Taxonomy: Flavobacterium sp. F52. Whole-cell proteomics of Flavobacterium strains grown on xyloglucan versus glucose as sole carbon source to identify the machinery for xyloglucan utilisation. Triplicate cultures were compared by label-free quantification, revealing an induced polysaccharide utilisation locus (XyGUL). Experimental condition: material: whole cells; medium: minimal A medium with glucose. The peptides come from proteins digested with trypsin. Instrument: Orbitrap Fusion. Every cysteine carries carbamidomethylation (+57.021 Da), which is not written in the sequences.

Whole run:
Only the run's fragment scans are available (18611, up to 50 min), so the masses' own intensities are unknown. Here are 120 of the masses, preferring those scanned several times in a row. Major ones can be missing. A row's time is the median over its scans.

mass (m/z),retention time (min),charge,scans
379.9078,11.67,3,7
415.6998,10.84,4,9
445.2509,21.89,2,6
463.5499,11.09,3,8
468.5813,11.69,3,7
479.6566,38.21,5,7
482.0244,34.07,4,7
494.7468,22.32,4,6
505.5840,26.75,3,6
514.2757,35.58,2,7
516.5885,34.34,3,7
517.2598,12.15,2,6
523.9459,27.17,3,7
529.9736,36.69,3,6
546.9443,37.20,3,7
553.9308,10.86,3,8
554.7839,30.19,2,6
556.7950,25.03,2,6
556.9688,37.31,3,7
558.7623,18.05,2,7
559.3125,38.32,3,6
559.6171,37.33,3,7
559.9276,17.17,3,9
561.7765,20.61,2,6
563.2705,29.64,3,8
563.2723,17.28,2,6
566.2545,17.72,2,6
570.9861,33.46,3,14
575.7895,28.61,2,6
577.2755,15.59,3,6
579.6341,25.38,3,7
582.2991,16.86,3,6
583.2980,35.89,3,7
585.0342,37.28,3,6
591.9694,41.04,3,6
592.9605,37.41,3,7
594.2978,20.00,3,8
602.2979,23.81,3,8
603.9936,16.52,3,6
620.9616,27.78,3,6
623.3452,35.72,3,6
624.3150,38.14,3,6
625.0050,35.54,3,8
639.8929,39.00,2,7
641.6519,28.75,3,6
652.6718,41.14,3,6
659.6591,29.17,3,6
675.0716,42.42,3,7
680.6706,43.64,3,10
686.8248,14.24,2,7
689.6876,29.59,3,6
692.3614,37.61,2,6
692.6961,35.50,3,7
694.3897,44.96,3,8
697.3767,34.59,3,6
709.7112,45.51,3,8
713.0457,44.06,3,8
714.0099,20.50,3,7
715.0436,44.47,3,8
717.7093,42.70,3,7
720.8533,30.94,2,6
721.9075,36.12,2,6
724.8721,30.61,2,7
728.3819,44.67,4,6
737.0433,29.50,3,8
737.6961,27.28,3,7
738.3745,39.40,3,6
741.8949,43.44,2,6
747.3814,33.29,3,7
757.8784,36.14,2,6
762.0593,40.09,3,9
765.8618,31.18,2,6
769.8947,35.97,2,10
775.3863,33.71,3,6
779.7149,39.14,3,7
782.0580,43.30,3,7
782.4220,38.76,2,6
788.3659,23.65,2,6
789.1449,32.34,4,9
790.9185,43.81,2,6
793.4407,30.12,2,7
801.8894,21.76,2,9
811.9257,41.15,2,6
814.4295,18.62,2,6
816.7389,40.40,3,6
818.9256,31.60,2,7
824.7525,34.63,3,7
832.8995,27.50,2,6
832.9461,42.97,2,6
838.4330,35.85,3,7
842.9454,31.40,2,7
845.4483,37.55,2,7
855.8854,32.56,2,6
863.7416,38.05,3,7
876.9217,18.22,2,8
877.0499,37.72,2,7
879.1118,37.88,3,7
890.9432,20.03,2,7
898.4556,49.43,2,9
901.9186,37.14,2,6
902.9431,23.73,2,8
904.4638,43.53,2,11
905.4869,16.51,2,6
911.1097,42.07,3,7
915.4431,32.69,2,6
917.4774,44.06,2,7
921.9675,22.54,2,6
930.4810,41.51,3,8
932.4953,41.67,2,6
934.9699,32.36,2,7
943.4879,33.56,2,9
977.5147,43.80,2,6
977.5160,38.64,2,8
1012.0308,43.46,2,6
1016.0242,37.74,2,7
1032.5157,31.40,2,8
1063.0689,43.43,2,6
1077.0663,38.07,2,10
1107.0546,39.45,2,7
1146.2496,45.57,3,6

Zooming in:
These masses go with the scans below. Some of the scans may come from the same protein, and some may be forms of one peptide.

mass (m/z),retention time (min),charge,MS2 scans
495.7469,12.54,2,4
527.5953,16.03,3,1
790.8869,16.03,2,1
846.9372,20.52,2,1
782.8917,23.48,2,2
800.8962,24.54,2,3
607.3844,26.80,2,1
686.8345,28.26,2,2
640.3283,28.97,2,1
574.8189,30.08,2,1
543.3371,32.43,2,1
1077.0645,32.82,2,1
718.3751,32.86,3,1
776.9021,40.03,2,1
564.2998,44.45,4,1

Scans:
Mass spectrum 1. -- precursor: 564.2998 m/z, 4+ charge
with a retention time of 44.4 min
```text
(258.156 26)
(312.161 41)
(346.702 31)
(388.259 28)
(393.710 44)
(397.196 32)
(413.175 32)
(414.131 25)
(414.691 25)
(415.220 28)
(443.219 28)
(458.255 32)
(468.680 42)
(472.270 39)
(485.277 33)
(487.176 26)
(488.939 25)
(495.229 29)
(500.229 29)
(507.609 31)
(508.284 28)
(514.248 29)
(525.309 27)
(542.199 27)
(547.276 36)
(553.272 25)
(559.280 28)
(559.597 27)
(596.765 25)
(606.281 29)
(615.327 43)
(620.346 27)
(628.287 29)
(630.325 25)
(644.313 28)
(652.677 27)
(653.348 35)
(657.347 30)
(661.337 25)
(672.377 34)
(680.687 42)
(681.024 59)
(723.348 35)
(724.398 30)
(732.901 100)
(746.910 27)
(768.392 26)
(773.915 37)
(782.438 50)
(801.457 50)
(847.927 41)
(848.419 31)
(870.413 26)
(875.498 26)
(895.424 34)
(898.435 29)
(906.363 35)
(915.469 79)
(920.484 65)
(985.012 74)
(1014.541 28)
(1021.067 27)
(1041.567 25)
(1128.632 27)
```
First choice: LTAEEFVHSILVDQFHIQK
Est. probability: 0.99
Alternative assignments: none
Peaks accounted for:
388.259 → y3
415.220 → b4
488.939 → y12+++
508.284 → y4-NH3
525.309 → y4
672.377 → y5
680.687 → y17+++
681.024 → y17+++ isotope
724.398 → y12-NH3++
732.901 → y12++
773.915 → y13-NH3++
782.438 → y13++
898.435 → y7-NH3
915.469 → y7
920.484 → y15++
985.012 → y16++
1014.541 → y8

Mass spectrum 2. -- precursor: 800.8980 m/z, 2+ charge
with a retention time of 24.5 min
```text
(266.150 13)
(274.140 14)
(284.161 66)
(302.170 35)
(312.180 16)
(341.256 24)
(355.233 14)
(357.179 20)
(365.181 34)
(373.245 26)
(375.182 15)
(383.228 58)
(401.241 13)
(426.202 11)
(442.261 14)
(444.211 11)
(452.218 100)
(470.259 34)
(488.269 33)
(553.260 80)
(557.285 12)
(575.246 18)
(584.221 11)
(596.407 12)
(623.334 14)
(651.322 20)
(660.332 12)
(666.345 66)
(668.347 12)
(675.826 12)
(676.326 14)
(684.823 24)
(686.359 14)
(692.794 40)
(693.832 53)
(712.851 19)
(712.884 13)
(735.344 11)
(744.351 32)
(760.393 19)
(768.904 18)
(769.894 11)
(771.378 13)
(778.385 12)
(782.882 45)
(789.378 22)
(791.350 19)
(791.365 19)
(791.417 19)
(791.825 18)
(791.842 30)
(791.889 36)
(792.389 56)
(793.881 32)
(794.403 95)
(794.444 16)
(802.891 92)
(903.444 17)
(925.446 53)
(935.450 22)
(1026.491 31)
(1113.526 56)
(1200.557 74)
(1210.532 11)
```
First choice: ITSVSSTMQITSAM[+15.9949]K
Est. probability: 0.99
Alternative assignments: none
From: ATP synthase gamma chain (atpG, A0A2N9P8I0, Flavobacterium columnare)
Peaks accounted for:
274.140 → SVS internal
284.161 → b3-H2O
302.170 → b3
365.181 → y3
373.245 → a4
383.228 → b4-H2O
401.241 → b4
452.218 → y4
470.259 → b5-H2O
488.269 → b5
553.260 → y5
557.285 → b6-H2O
666.345 → y6
684.823 → y13-H2O++
693.832 → y13++
735.344 → y14-H2O++
744.351 → y14++
789.378 → b8-H2O
791.889 → precursor-H2O++
792.389 → precursor-NH3++
794.403 → y7
925.446 → y8
935.450 → b9
1026.491 → y9
1113.526 → y10
1200.557 → y11

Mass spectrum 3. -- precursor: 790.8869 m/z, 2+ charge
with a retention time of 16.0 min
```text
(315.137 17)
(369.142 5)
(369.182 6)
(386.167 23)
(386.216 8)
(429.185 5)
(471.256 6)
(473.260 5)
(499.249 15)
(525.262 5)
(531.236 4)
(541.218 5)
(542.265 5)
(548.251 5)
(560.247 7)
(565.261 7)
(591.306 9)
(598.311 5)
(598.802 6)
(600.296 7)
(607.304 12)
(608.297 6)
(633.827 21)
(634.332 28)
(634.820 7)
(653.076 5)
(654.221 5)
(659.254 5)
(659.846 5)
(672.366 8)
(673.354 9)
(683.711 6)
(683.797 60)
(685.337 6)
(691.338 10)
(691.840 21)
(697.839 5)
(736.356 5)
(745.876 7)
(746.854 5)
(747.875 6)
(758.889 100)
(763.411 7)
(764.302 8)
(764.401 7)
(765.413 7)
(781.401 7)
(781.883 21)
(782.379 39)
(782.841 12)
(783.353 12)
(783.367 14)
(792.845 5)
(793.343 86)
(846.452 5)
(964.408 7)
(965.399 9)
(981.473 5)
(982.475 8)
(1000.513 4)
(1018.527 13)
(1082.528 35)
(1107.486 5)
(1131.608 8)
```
First choice: AQDAITAM[+15.9949]RPYAEK
Est. probability: 0.99
Alternative assignments: none
From: ATP synthase gamma chain (atpG, A0A2N9P8I0, Flavobacterium columnare)
Peaks accounted for:
369.142 → b4-NH3
386.167 → b4
471.256 → a5
499.249 → b5
598.311 → y10++
600.296 → b6
607.304 → y5
633.827 → y11++
634.332 → y11++ isotope
691.338 → y12++
746.854 → y13-NH3++
758.889 → precursor-CH4SO++
763.411 → y6
781.883 → precursor-H2O++
782.379 → precursor-NH3++
981.473 → y8
1018.527 → y9-CH4SO
1082.528 → y9
1131.608 → y10-CH4SO

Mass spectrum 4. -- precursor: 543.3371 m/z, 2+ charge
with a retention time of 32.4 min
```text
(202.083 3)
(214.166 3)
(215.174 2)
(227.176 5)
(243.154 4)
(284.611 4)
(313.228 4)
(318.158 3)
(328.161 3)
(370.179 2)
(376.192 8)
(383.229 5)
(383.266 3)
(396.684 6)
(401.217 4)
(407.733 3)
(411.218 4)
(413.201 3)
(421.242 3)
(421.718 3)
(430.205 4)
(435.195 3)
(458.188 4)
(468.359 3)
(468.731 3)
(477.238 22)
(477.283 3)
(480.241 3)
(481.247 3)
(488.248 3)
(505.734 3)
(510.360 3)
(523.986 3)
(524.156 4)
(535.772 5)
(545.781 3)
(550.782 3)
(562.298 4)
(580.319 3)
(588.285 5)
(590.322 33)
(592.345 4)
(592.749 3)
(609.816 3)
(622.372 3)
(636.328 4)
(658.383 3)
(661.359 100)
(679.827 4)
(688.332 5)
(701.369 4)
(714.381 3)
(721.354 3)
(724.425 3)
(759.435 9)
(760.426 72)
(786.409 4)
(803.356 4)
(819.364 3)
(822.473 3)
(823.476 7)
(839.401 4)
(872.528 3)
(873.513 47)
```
First choice: VLLVAITSNR
Est. probability: 0.75
Alternative assignments: VLIVAITSNR (0.25)
From: ATP synthase gamma chain (atpG, A0A2N9P8I0, Flavobacterium columnare)
Fragments explained for the first candidate:
202.083 → SN internal
227.176 → LL internal
376.192 → y3
477.238 → y4
590.322 → y5
661.359 → y6
760.426 → y7
873.513 → y8

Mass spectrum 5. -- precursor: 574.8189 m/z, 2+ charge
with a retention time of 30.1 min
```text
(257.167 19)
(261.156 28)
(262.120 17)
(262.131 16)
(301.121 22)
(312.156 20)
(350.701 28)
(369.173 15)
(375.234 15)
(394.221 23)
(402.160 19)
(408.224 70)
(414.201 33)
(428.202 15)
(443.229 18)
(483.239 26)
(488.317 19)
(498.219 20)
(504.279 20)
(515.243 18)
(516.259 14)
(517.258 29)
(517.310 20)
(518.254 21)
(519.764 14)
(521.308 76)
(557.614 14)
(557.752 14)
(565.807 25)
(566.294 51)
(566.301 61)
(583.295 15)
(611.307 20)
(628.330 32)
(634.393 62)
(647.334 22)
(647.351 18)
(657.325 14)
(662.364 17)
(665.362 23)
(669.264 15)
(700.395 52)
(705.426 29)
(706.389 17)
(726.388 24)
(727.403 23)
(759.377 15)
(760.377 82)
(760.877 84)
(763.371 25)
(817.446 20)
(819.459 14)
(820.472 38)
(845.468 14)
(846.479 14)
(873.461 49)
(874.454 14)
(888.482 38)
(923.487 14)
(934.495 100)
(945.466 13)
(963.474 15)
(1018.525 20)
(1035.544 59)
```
First choice: LTDNALIFNK
Est. probability: 0.99
Alternative assignments: none
From: Patatin (NU08_4142, A0A444VTC8, Flavobacterium anhuiense)
Peaks accounted for:
261.156 → y2
312.156 → b3-H2O
402.160 → TDNA internal
408.224 → y3
414.201 → DNAL internal
498.219 → b5-NH3
504.279 → y4-NH3
515.243 → b5
521.308 → y4
565.807 → precursor-H2O++
566.301 → precursor-NH3++
611.307 → b6-NH3
628.330 → b6
634.393 → y5
705.426 → y6
888.482 → b8
934.495 → y8
1018.525 → y9-NH3
1035.544 → y9
Looks chimeric with: GFGNIHPGEDPDLSIR/3 at m/z 575.28, with b3 262.120, y3 375.234, y4 488.317, y6 700.395

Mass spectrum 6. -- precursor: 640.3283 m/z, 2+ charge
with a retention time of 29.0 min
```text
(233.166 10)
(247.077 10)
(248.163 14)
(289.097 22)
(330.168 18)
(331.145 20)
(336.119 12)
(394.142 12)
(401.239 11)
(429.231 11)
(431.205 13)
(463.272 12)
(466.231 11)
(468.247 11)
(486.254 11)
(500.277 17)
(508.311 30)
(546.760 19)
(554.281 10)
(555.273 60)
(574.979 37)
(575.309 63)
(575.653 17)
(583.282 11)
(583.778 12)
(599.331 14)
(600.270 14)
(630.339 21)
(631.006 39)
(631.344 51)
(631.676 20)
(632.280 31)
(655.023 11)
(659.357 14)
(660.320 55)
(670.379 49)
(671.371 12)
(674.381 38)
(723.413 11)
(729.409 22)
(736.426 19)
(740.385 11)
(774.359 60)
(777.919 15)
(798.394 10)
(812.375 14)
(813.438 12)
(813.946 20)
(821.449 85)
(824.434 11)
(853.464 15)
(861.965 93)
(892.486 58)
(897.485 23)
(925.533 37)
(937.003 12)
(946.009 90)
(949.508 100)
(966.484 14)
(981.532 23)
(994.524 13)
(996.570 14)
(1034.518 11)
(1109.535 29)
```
First choice: GLCGAFNSNVIK
Est. probability: 0.90
Alternative assignments: none
From: ATP synthase gamma chain (atpG, A0A2N9P8I0, Flavobacterium columnare)
Peaks accounted for:
289.097 → CGA internal
331.145 → b3
546.760 → y10-NH3++
555.273 → y10++
674.381 → y6
821.449 → y7
892.486 → y8
949.508 → y9
1109.535 → y10
Looks chimeric with: MDFINPESAEK/2 at m/z 640.79, with b3 394.142, y6 660.320, y7 774.359, y9 1034.518

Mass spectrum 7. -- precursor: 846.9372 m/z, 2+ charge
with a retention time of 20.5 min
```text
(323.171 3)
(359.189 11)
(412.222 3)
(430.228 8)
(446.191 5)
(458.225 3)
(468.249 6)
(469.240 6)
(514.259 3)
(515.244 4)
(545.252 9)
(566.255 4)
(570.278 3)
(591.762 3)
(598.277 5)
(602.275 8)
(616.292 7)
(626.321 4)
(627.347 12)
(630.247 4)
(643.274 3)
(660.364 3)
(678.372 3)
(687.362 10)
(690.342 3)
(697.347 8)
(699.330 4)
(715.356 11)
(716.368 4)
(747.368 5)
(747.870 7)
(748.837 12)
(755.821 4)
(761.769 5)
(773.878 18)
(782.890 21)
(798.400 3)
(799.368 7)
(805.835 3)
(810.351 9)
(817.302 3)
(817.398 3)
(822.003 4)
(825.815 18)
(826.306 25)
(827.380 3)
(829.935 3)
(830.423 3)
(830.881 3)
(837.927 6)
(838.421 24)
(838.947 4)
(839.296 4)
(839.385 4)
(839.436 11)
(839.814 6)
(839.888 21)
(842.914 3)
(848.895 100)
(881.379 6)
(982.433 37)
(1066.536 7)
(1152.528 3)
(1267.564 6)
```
First choice: KAQDAITAMRPYAEK
Est. probability: 0.90
Alternative assignments: none
From: ATP synthase gamma chain (atpG, A0A2N9P8I0, Flavobacterium columnare)
Peaks accounted for:
514.259 → b5
627.347 → b6
747.368 → y13++
747.870 → y13++ isotope
773.878 → b14++
782.890 → y14++
837.927 → precursor-H2O++
838.421 → precursor-NH3++
1066.536 → y9

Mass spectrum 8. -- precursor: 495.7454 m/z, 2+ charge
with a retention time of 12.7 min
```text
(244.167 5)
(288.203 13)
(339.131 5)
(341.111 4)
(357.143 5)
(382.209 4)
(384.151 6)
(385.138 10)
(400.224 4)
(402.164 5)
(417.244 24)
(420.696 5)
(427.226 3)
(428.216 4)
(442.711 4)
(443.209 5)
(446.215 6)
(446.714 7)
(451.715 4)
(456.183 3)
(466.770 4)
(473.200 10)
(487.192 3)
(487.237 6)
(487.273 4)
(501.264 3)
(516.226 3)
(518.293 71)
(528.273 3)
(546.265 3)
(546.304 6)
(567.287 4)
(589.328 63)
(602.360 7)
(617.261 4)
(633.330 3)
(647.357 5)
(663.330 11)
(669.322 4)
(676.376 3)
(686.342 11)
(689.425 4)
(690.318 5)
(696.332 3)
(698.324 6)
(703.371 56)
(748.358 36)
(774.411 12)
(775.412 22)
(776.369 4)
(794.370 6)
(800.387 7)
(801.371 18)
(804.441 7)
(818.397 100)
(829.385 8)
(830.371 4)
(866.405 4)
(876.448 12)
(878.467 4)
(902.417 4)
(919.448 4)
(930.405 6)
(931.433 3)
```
First choice: ATDNATELR
Est. probability: 0.99
Alternative assignments: none
From: ATP synthase gamma chain (atpG, A0A2N9P8I0, Flavobacterium columnare)
Peaks accounted for:
288.203 → y2
384.151 → b4-H2O
385.138 → b4-NH3
400.224 → y3-NH3
402.164 → b4
417.244 → y3
451.715 → y8-NH3++
473.200 → b5
487.237 → precursor-NH3++
501.264 → y4-NH3
518.293 → y4
589.328 → y5
686.342 → y6-NH3
703.371 → y6
800.387 → y7-H2O
801.371 → y7-NH3
818.397 → y7
902.417 → y8-NH3
919.448 → y8

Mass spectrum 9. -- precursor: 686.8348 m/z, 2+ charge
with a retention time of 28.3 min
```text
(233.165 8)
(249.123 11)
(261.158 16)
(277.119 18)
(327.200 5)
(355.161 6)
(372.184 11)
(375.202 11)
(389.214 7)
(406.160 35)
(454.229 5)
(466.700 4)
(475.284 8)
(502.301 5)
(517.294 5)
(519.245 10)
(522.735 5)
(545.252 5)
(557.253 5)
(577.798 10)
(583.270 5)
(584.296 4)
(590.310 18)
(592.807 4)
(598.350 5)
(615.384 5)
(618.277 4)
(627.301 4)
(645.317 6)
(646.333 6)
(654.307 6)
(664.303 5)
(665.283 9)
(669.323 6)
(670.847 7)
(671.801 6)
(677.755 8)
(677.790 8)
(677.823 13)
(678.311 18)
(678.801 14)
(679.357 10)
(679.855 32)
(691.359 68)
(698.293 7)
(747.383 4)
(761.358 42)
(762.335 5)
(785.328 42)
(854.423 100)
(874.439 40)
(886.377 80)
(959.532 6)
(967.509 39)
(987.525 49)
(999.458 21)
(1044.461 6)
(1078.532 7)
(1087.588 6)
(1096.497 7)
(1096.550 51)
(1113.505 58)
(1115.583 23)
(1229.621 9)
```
First choice: FEELYTDSQLK
Est. probability: 0.99
Alternative assignments: none
Peaks accounted for:
249.123 → a2
277.119 → b2
406.160 → b3
475.284 → y4
519.245 → b4
590.310 → y5
664.303 → b5-H2O
677.823 → precursor-H2O++
691.359 → y6
854.423 → y7
967.509 → y8
1078.532 → y9-H2O
1096.550 → y9
Looks chimeric with: FINLTSDEGYSK/2 at m/z 687.33, with b2 261.158, b3 375.202, y4 454.229, y5 583.270, y6 698.293, y7 785.328, y8 886.377, y9 999.458, y10 1113.505

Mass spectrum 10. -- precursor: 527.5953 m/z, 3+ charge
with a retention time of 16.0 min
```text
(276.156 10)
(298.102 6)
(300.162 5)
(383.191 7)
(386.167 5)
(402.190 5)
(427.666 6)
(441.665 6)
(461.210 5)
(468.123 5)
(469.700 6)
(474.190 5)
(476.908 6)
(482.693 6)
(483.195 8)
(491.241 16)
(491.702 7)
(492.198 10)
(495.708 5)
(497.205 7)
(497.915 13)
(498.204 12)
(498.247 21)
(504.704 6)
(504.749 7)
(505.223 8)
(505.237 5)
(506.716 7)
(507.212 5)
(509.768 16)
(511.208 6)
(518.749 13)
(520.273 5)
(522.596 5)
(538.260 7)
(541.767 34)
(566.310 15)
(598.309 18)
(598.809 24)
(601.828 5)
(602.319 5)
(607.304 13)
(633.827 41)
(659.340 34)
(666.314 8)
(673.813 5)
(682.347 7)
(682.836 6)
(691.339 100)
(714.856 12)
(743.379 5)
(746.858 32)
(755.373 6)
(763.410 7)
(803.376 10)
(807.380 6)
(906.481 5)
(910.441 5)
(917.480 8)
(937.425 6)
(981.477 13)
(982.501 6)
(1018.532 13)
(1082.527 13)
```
The same neutral mass as scan 3, at another charge and at about the same time. Recurring here: scan 3's b4, y5, y6, y8, y9, y10++, y11++ and y12++.
First choice: AQDAITAM[+15.9949]RPYAEK
Est. probability: 0.99
Alternative assignments: none
From: ATP synthase gamma chain (atpG, A0A2N9P8I0, Flavobacterium columnare)
Peaks accounted for:
276.156 → y2
298.102 → b3-NH3
386.167 → b4
491.241 → y8++
509.768 → y9-CH4SO++
541.767 → y9++
566.310 → y10-CH4SO++
598.309 → y10++
598.809 → y10++ isotope
601.828 → y11-CH4SO++
607.304 → y5
633.827 → y11++
659.340 → y12-CH4SO++
682.836 → y12-NH3++
691.339 → y12++
746.858 → y13-NH3++
755.373 → y13++
763.410 → y6
910.441 → y7
917.480 → y8-CH4SO
981.477 → y8
1018.532 → y9-CH4SO
1082.527 → y9

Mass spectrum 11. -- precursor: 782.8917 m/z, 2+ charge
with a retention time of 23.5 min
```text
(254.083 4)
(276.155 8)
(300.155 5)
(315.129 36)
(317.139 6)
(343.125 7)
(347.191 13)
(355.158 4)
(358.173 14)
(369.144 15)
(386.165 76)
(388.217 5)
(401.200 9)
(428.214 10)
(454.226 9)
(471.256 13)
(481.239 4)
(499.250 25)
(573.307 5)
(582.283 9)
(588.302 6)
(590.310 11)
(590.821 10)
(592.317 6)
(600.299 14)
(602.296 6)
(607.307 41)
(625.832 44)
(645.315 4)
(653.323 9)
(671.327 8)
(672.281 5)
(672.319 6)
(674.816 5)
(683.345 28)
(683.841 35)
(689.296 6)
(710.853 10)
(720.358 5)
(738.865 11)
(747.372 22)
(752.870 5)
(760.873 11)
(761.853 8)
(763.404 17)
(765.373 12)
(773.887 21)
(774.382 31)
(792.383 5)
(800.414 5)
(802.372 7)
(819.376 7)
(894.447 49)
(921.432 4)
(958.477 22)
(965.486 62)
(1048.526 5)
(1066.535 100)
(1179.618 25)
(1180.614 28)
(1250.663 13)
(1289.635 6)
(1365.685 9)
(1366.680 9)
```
Relative to scan 3, this peptide measures about 15.99 Da lighter. Shared peaks include that scan's b4, b5, b6, y5 and y6. Shifted by that mass, divided by the ion's charge: that scan's y8 to 965.486, y9 to 1066.535, y10++ to 590.310, y11++ to 625.832, y12++ to 683.345.
First choice: AQDAITAMRPYAEK
Est. probability: 0.99
Alternative assignments: none
From: ATP synthase gamma chain (atpG, A0A2N9P8I0, Flavobacterium columnare)
Peaks accounted for:
276.155 → y2
300.155 → DAI internal
315.129 → b3
347.191 → y3
358.173 → a4
369.144 → b4-NH3
386.165 → b4
401.200 → DAIT internal
428.214 → QDAI internal
471.256 → a5
481.239 → b5-H2O
499.250 → b5
582.283 → b6-H2O
590.310 → y10++
600.299 → b6
607.307 → y5
625.832 → y11++
645.315 → b12++
653.323 → b7-H2O
671.327 → b7
683.345 → y12++
683.841 → y12++ isotope
738.865 → y13-NH3++
747.372 → y13++
763.404 → y6
773.887 → precursor-H2O++
774.382 → precursor-NH3++
802.372 → b8
894.447 → y7
958.477 → b9
965.486 → y8
1048.526 → y9-H2O
1066.535 → y9
1179.618 → y10
1180.614 → y10 isotope
1250.663 → y11
1289.635 → b12
1365.685 → y12
1366.680 → y12 isotope

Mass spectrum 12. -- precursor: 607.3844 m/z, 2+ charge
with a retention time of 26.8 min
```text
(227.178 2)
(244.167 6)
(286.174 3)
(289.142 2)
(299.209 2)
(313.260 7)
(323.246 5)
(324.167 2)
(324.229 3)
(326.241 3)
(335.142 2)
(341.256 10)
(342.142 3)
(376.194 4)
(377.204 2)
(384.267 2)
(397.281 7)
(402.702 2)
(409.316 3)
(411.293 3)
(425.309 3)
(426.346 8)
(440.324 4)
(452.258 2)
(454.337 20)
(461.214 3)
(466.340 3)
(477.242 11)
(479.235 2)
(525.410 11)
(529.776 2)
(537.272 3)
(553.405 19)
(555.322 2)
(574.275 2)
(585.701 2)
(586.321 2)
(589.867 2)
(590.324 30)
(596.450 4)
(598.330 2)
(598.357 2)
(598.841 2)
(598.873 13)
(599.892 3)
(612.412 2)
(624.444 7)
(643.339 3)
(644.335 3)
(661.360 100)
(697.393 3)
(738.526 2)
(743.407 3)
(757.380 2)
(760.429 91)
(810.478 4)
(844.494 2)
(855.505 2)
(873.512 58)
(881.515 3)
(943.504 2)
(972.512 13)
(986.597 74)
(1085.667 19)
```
First choice: KVLLVAITSNR
Est. probability: 0.75
Alternative assignments: KVLIVAITSNR (0.25)
From: ATP synthase gamma chain (atpG, A0A2N9P8I0, Flavobacterium columnare)
Fragments explained for the first candidate:
286.174 → AIT internal
313.260 → a3
323.246 → b3-H2O
324.229 → b3-NH3
326.241 → VLL internal
341.256 → b3
376.194 → y3
397.281 → LLVA internal
425.309 → VLLV internal
426.346 → a4
454.337 → b4
477.242 → y4
525.410 → a5
553.405 → b5
590.324 → y5
596.450 → a6
598.873 → precursor-NH3++
624.444 → b6
644.335 → y6-NH3
661.360 → y6
743.407 → y7-NH3
760.429 → y7
855.505 → y8-H2O
873.512 → y8
986.597 → y9
1085.667 → y10
Looks chimeric with: GEFAIAAVTAHK/2 at m/z 607.83, with y5 555.322, y7 697.393, y8 810.478, y9 881.515

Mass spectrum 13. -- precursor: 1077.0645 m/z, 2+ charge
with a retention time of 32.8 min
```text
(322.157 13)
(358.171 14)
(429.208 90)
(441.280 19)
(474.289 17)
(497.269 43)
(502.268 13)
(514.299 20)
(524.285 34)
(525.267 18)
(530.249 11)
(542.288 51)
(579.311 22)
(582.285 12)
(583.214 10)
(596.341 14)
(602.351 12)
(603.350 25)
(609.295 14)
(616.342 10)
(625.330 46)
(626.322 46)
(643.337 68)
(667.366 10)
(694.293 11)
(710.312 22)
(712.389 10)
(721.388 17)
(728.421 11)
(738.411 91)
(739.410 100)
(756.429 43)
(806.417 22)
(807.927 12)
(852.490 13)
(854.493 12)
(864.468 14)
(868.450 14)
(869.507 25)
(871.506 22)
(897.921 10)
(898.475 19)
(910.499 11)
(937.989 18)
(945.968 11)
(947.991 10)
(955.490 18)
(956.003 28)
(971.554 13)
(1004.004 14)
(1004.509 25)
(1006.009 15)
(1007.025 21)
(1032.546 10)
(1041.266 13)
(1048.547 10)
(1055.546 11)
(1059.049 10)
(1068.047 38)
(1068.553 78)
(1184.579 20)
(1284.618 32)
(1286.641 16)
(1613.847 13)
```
First choice: AATNAITIITNNSEHQDLVK
Est. probability: 0.99
Alternative assignments: none
Peaks accounted for:
358.171 → b4
429.208 → b5
474.289 → y4
514.299 → a6
524.285 → b6-H2O
525.267 → b6-NH3
542.288 → b6
602.351 → y5
625.330 → b7-H2O
626.322 → b7-NH3
643.337 → b7
721.388 → y6-H2O
738.411 → b8-H2O
739.410 → y6
756.429 → b8
806.417 → y14++
852.490 → b9-NH3
868.450 → y7
869.507 → b9
897.921 → b17++
898.475 → y16++
945.968 → b18-NH3++
955.490 → y8
1004.004 → b19++
1004.509 → b19++ isotope
1006.009 → y18++
1032.546 → y19-H2O++
1068.047 → precursor-H2O++
1068.553 → precursor-NH3++
1284.618 → y11

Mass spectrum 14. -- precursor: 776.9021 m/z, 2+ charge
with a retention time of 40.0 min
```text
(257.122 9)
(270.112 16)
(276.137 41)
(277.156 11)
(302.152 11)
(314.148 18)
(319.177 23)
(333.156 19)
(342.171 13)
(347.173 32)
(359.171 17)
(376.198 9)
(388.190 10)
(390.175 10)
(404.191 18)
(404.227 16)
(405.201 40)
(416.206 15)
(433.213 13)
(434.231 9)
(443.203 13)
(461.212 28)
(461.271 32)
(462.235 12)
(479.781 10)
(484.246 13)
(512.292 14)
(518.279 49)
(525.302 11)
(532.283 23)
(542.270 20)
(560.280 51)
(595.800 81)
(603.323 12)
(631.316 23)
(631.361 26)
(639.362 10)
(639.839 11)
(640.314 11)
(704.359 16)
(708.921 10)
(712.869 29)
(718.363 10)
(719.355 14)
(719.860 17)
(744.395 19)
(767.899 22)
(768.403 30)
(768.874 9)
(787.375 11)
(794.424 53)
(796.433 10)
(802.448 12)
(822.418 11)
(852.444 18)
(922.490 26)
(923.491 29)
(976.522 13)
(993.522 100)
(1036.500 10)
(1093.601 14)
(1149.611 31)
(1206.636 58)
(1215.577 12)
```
First choice: GAFAGGVAQYLIEEK
Est. probability: 0.99
Alternative assignments: none
From: Patatin (NU08_4142, A0A444VTC8, Flavobacterium anhuiense)
Peaks accounted for:
276.137 → b3
277.156 → YL internal
319.177 → a4
333.156 → FAGG internal
347.173 → b4
376.198 → a5
404.191 → b5
405.201 → y3
443.203 → b6-H2O
461.212 → b6
462.235 → VAQY internal
518.279 → y4
532.283 → a7
542.270 → b7-H2O
560.280 → b7
603.323 → a8
631.316 → b8
631.361 → y5
704.359 → y13-NH3++
712.869 → y13++
767.899 → precursor-H2O++
768.403 → precursor-H2O++ isotope
794.424 → y6
922.490 → y7
923.491 → y7 isotope
993.522 → y8
1149.611 → y10
1206.636 → y11

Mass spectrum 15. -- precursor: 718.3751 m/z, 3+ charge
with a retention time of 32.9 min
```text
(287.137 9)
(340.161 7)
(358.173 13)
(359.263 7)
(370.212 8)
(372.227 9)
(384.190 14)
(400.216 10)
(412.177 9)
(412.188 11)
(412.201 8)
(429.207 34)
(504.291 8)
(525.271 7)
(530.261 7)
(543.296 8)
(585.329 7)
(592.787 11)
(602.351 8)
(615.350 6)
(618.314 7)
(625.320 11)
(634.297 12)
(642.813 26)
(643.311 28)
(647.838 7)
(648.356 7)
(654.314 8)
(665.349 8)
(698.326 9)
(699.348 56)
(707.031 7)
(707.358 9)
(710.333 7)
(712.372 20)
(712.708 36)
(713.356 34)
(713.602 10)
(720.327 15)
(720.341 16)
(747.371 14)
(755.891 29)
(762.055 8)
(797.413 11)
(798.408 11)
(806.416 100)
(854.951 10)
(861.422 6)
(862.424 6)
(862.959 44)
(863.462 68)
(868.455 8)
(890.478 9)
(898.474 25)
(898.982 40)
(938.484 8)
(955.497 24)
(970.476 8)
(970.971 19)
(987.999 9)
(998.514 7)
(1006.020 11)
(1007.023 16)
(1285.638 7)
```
The same neutral mass as scan 13, at another charge and at about the same time. Shared peaks include that scan's b4, b5, y5, y7, y8, y14++, y16++ and y18++.
First choice: AATNAITIITNNSEHQDLVK
Est. probability: 0.99
Alternative assignments: none
Peaks accounted for:
340.161 → b4-H2O
358.173 → b4
359.263 → y3
370.212 → y6++
400.216 → TNAI internal
412.188 → b5-NH3
429.207 → b5
525.271 → b6-NH3
585.329 → y5-NH3
602.351 → y5
625.320 → b7-H2O
634.297 → y11-NH3++
642.813 → y11++
643.311 → y11++ isotope
699.348 → y12++
712.372 → precursor-H2O+++
712.708 → precursor-NH3+++
747.371 → y13-NH3++
755.891 → y13++
797.413 → y14-H2O++
806.416 → y14++
862.959 → y15++
863.462 → y15++ isotope
868.455 → y7
898.474 → y16++
898.982 → y16++ isotope
955.497 → y8
1006.020 → y18++

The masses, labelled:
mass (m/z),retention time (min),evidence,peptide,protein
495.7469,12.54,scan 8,ATDNATELR,atpG
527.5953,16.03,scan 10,AQDAITAM[+15.9949]RPYAEK,atpG
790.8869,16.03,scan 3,AQDAITAM[+15.9949]RPYAEK,atpG
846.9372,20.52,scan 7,KAQDAITAMRPYAEK,atpG
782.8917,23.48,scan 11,AQDAITAMRPYAEK,atpG
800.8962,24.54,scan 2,ITSVSSTMQITSAM[+15.9949]K,atpG
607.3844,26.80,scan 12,KVLLVAITSNR (I or L uncertain),atpG
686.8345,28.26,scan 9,FEELYTDSQLK,-
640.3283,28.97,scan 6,GLCGAFNSNVIK,atpG
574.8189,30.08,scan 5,LTDNALIFNK,Patatin (A0A444VTC8)
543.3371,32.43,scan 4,VLLVAITSNR (I or L uncertain),atpG
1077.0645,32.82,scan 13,AATNAITIITNNSEHQDLVK,-
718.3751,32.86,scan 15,AATNAITIITNNSEHQDLVK,-
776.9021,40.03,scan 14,GAFAGGVAQYLIEEK,Patatin (A0A444VTC8)
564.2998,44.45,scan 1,LTAEEFVHSILVDQFHIQK,-

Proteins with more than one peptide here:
- Scans 2, 3, 4, 6, 7, 8, 10, 11 and 12: 7 peptides of ATP synthase gamma chain (atpG, A0A2N9P8I0, Flavobacterium columnare). These scans cover residues 11-25, 34-48, 76-98 and 247-255 of its 286 residues.
- Scans 5 and 14: 2 peptides of Patatin (NU08_4142, A0A444VTC8, Flavobacterium anhuiense). These scans cover residues 13-27 and 265-274 of its 302 residues.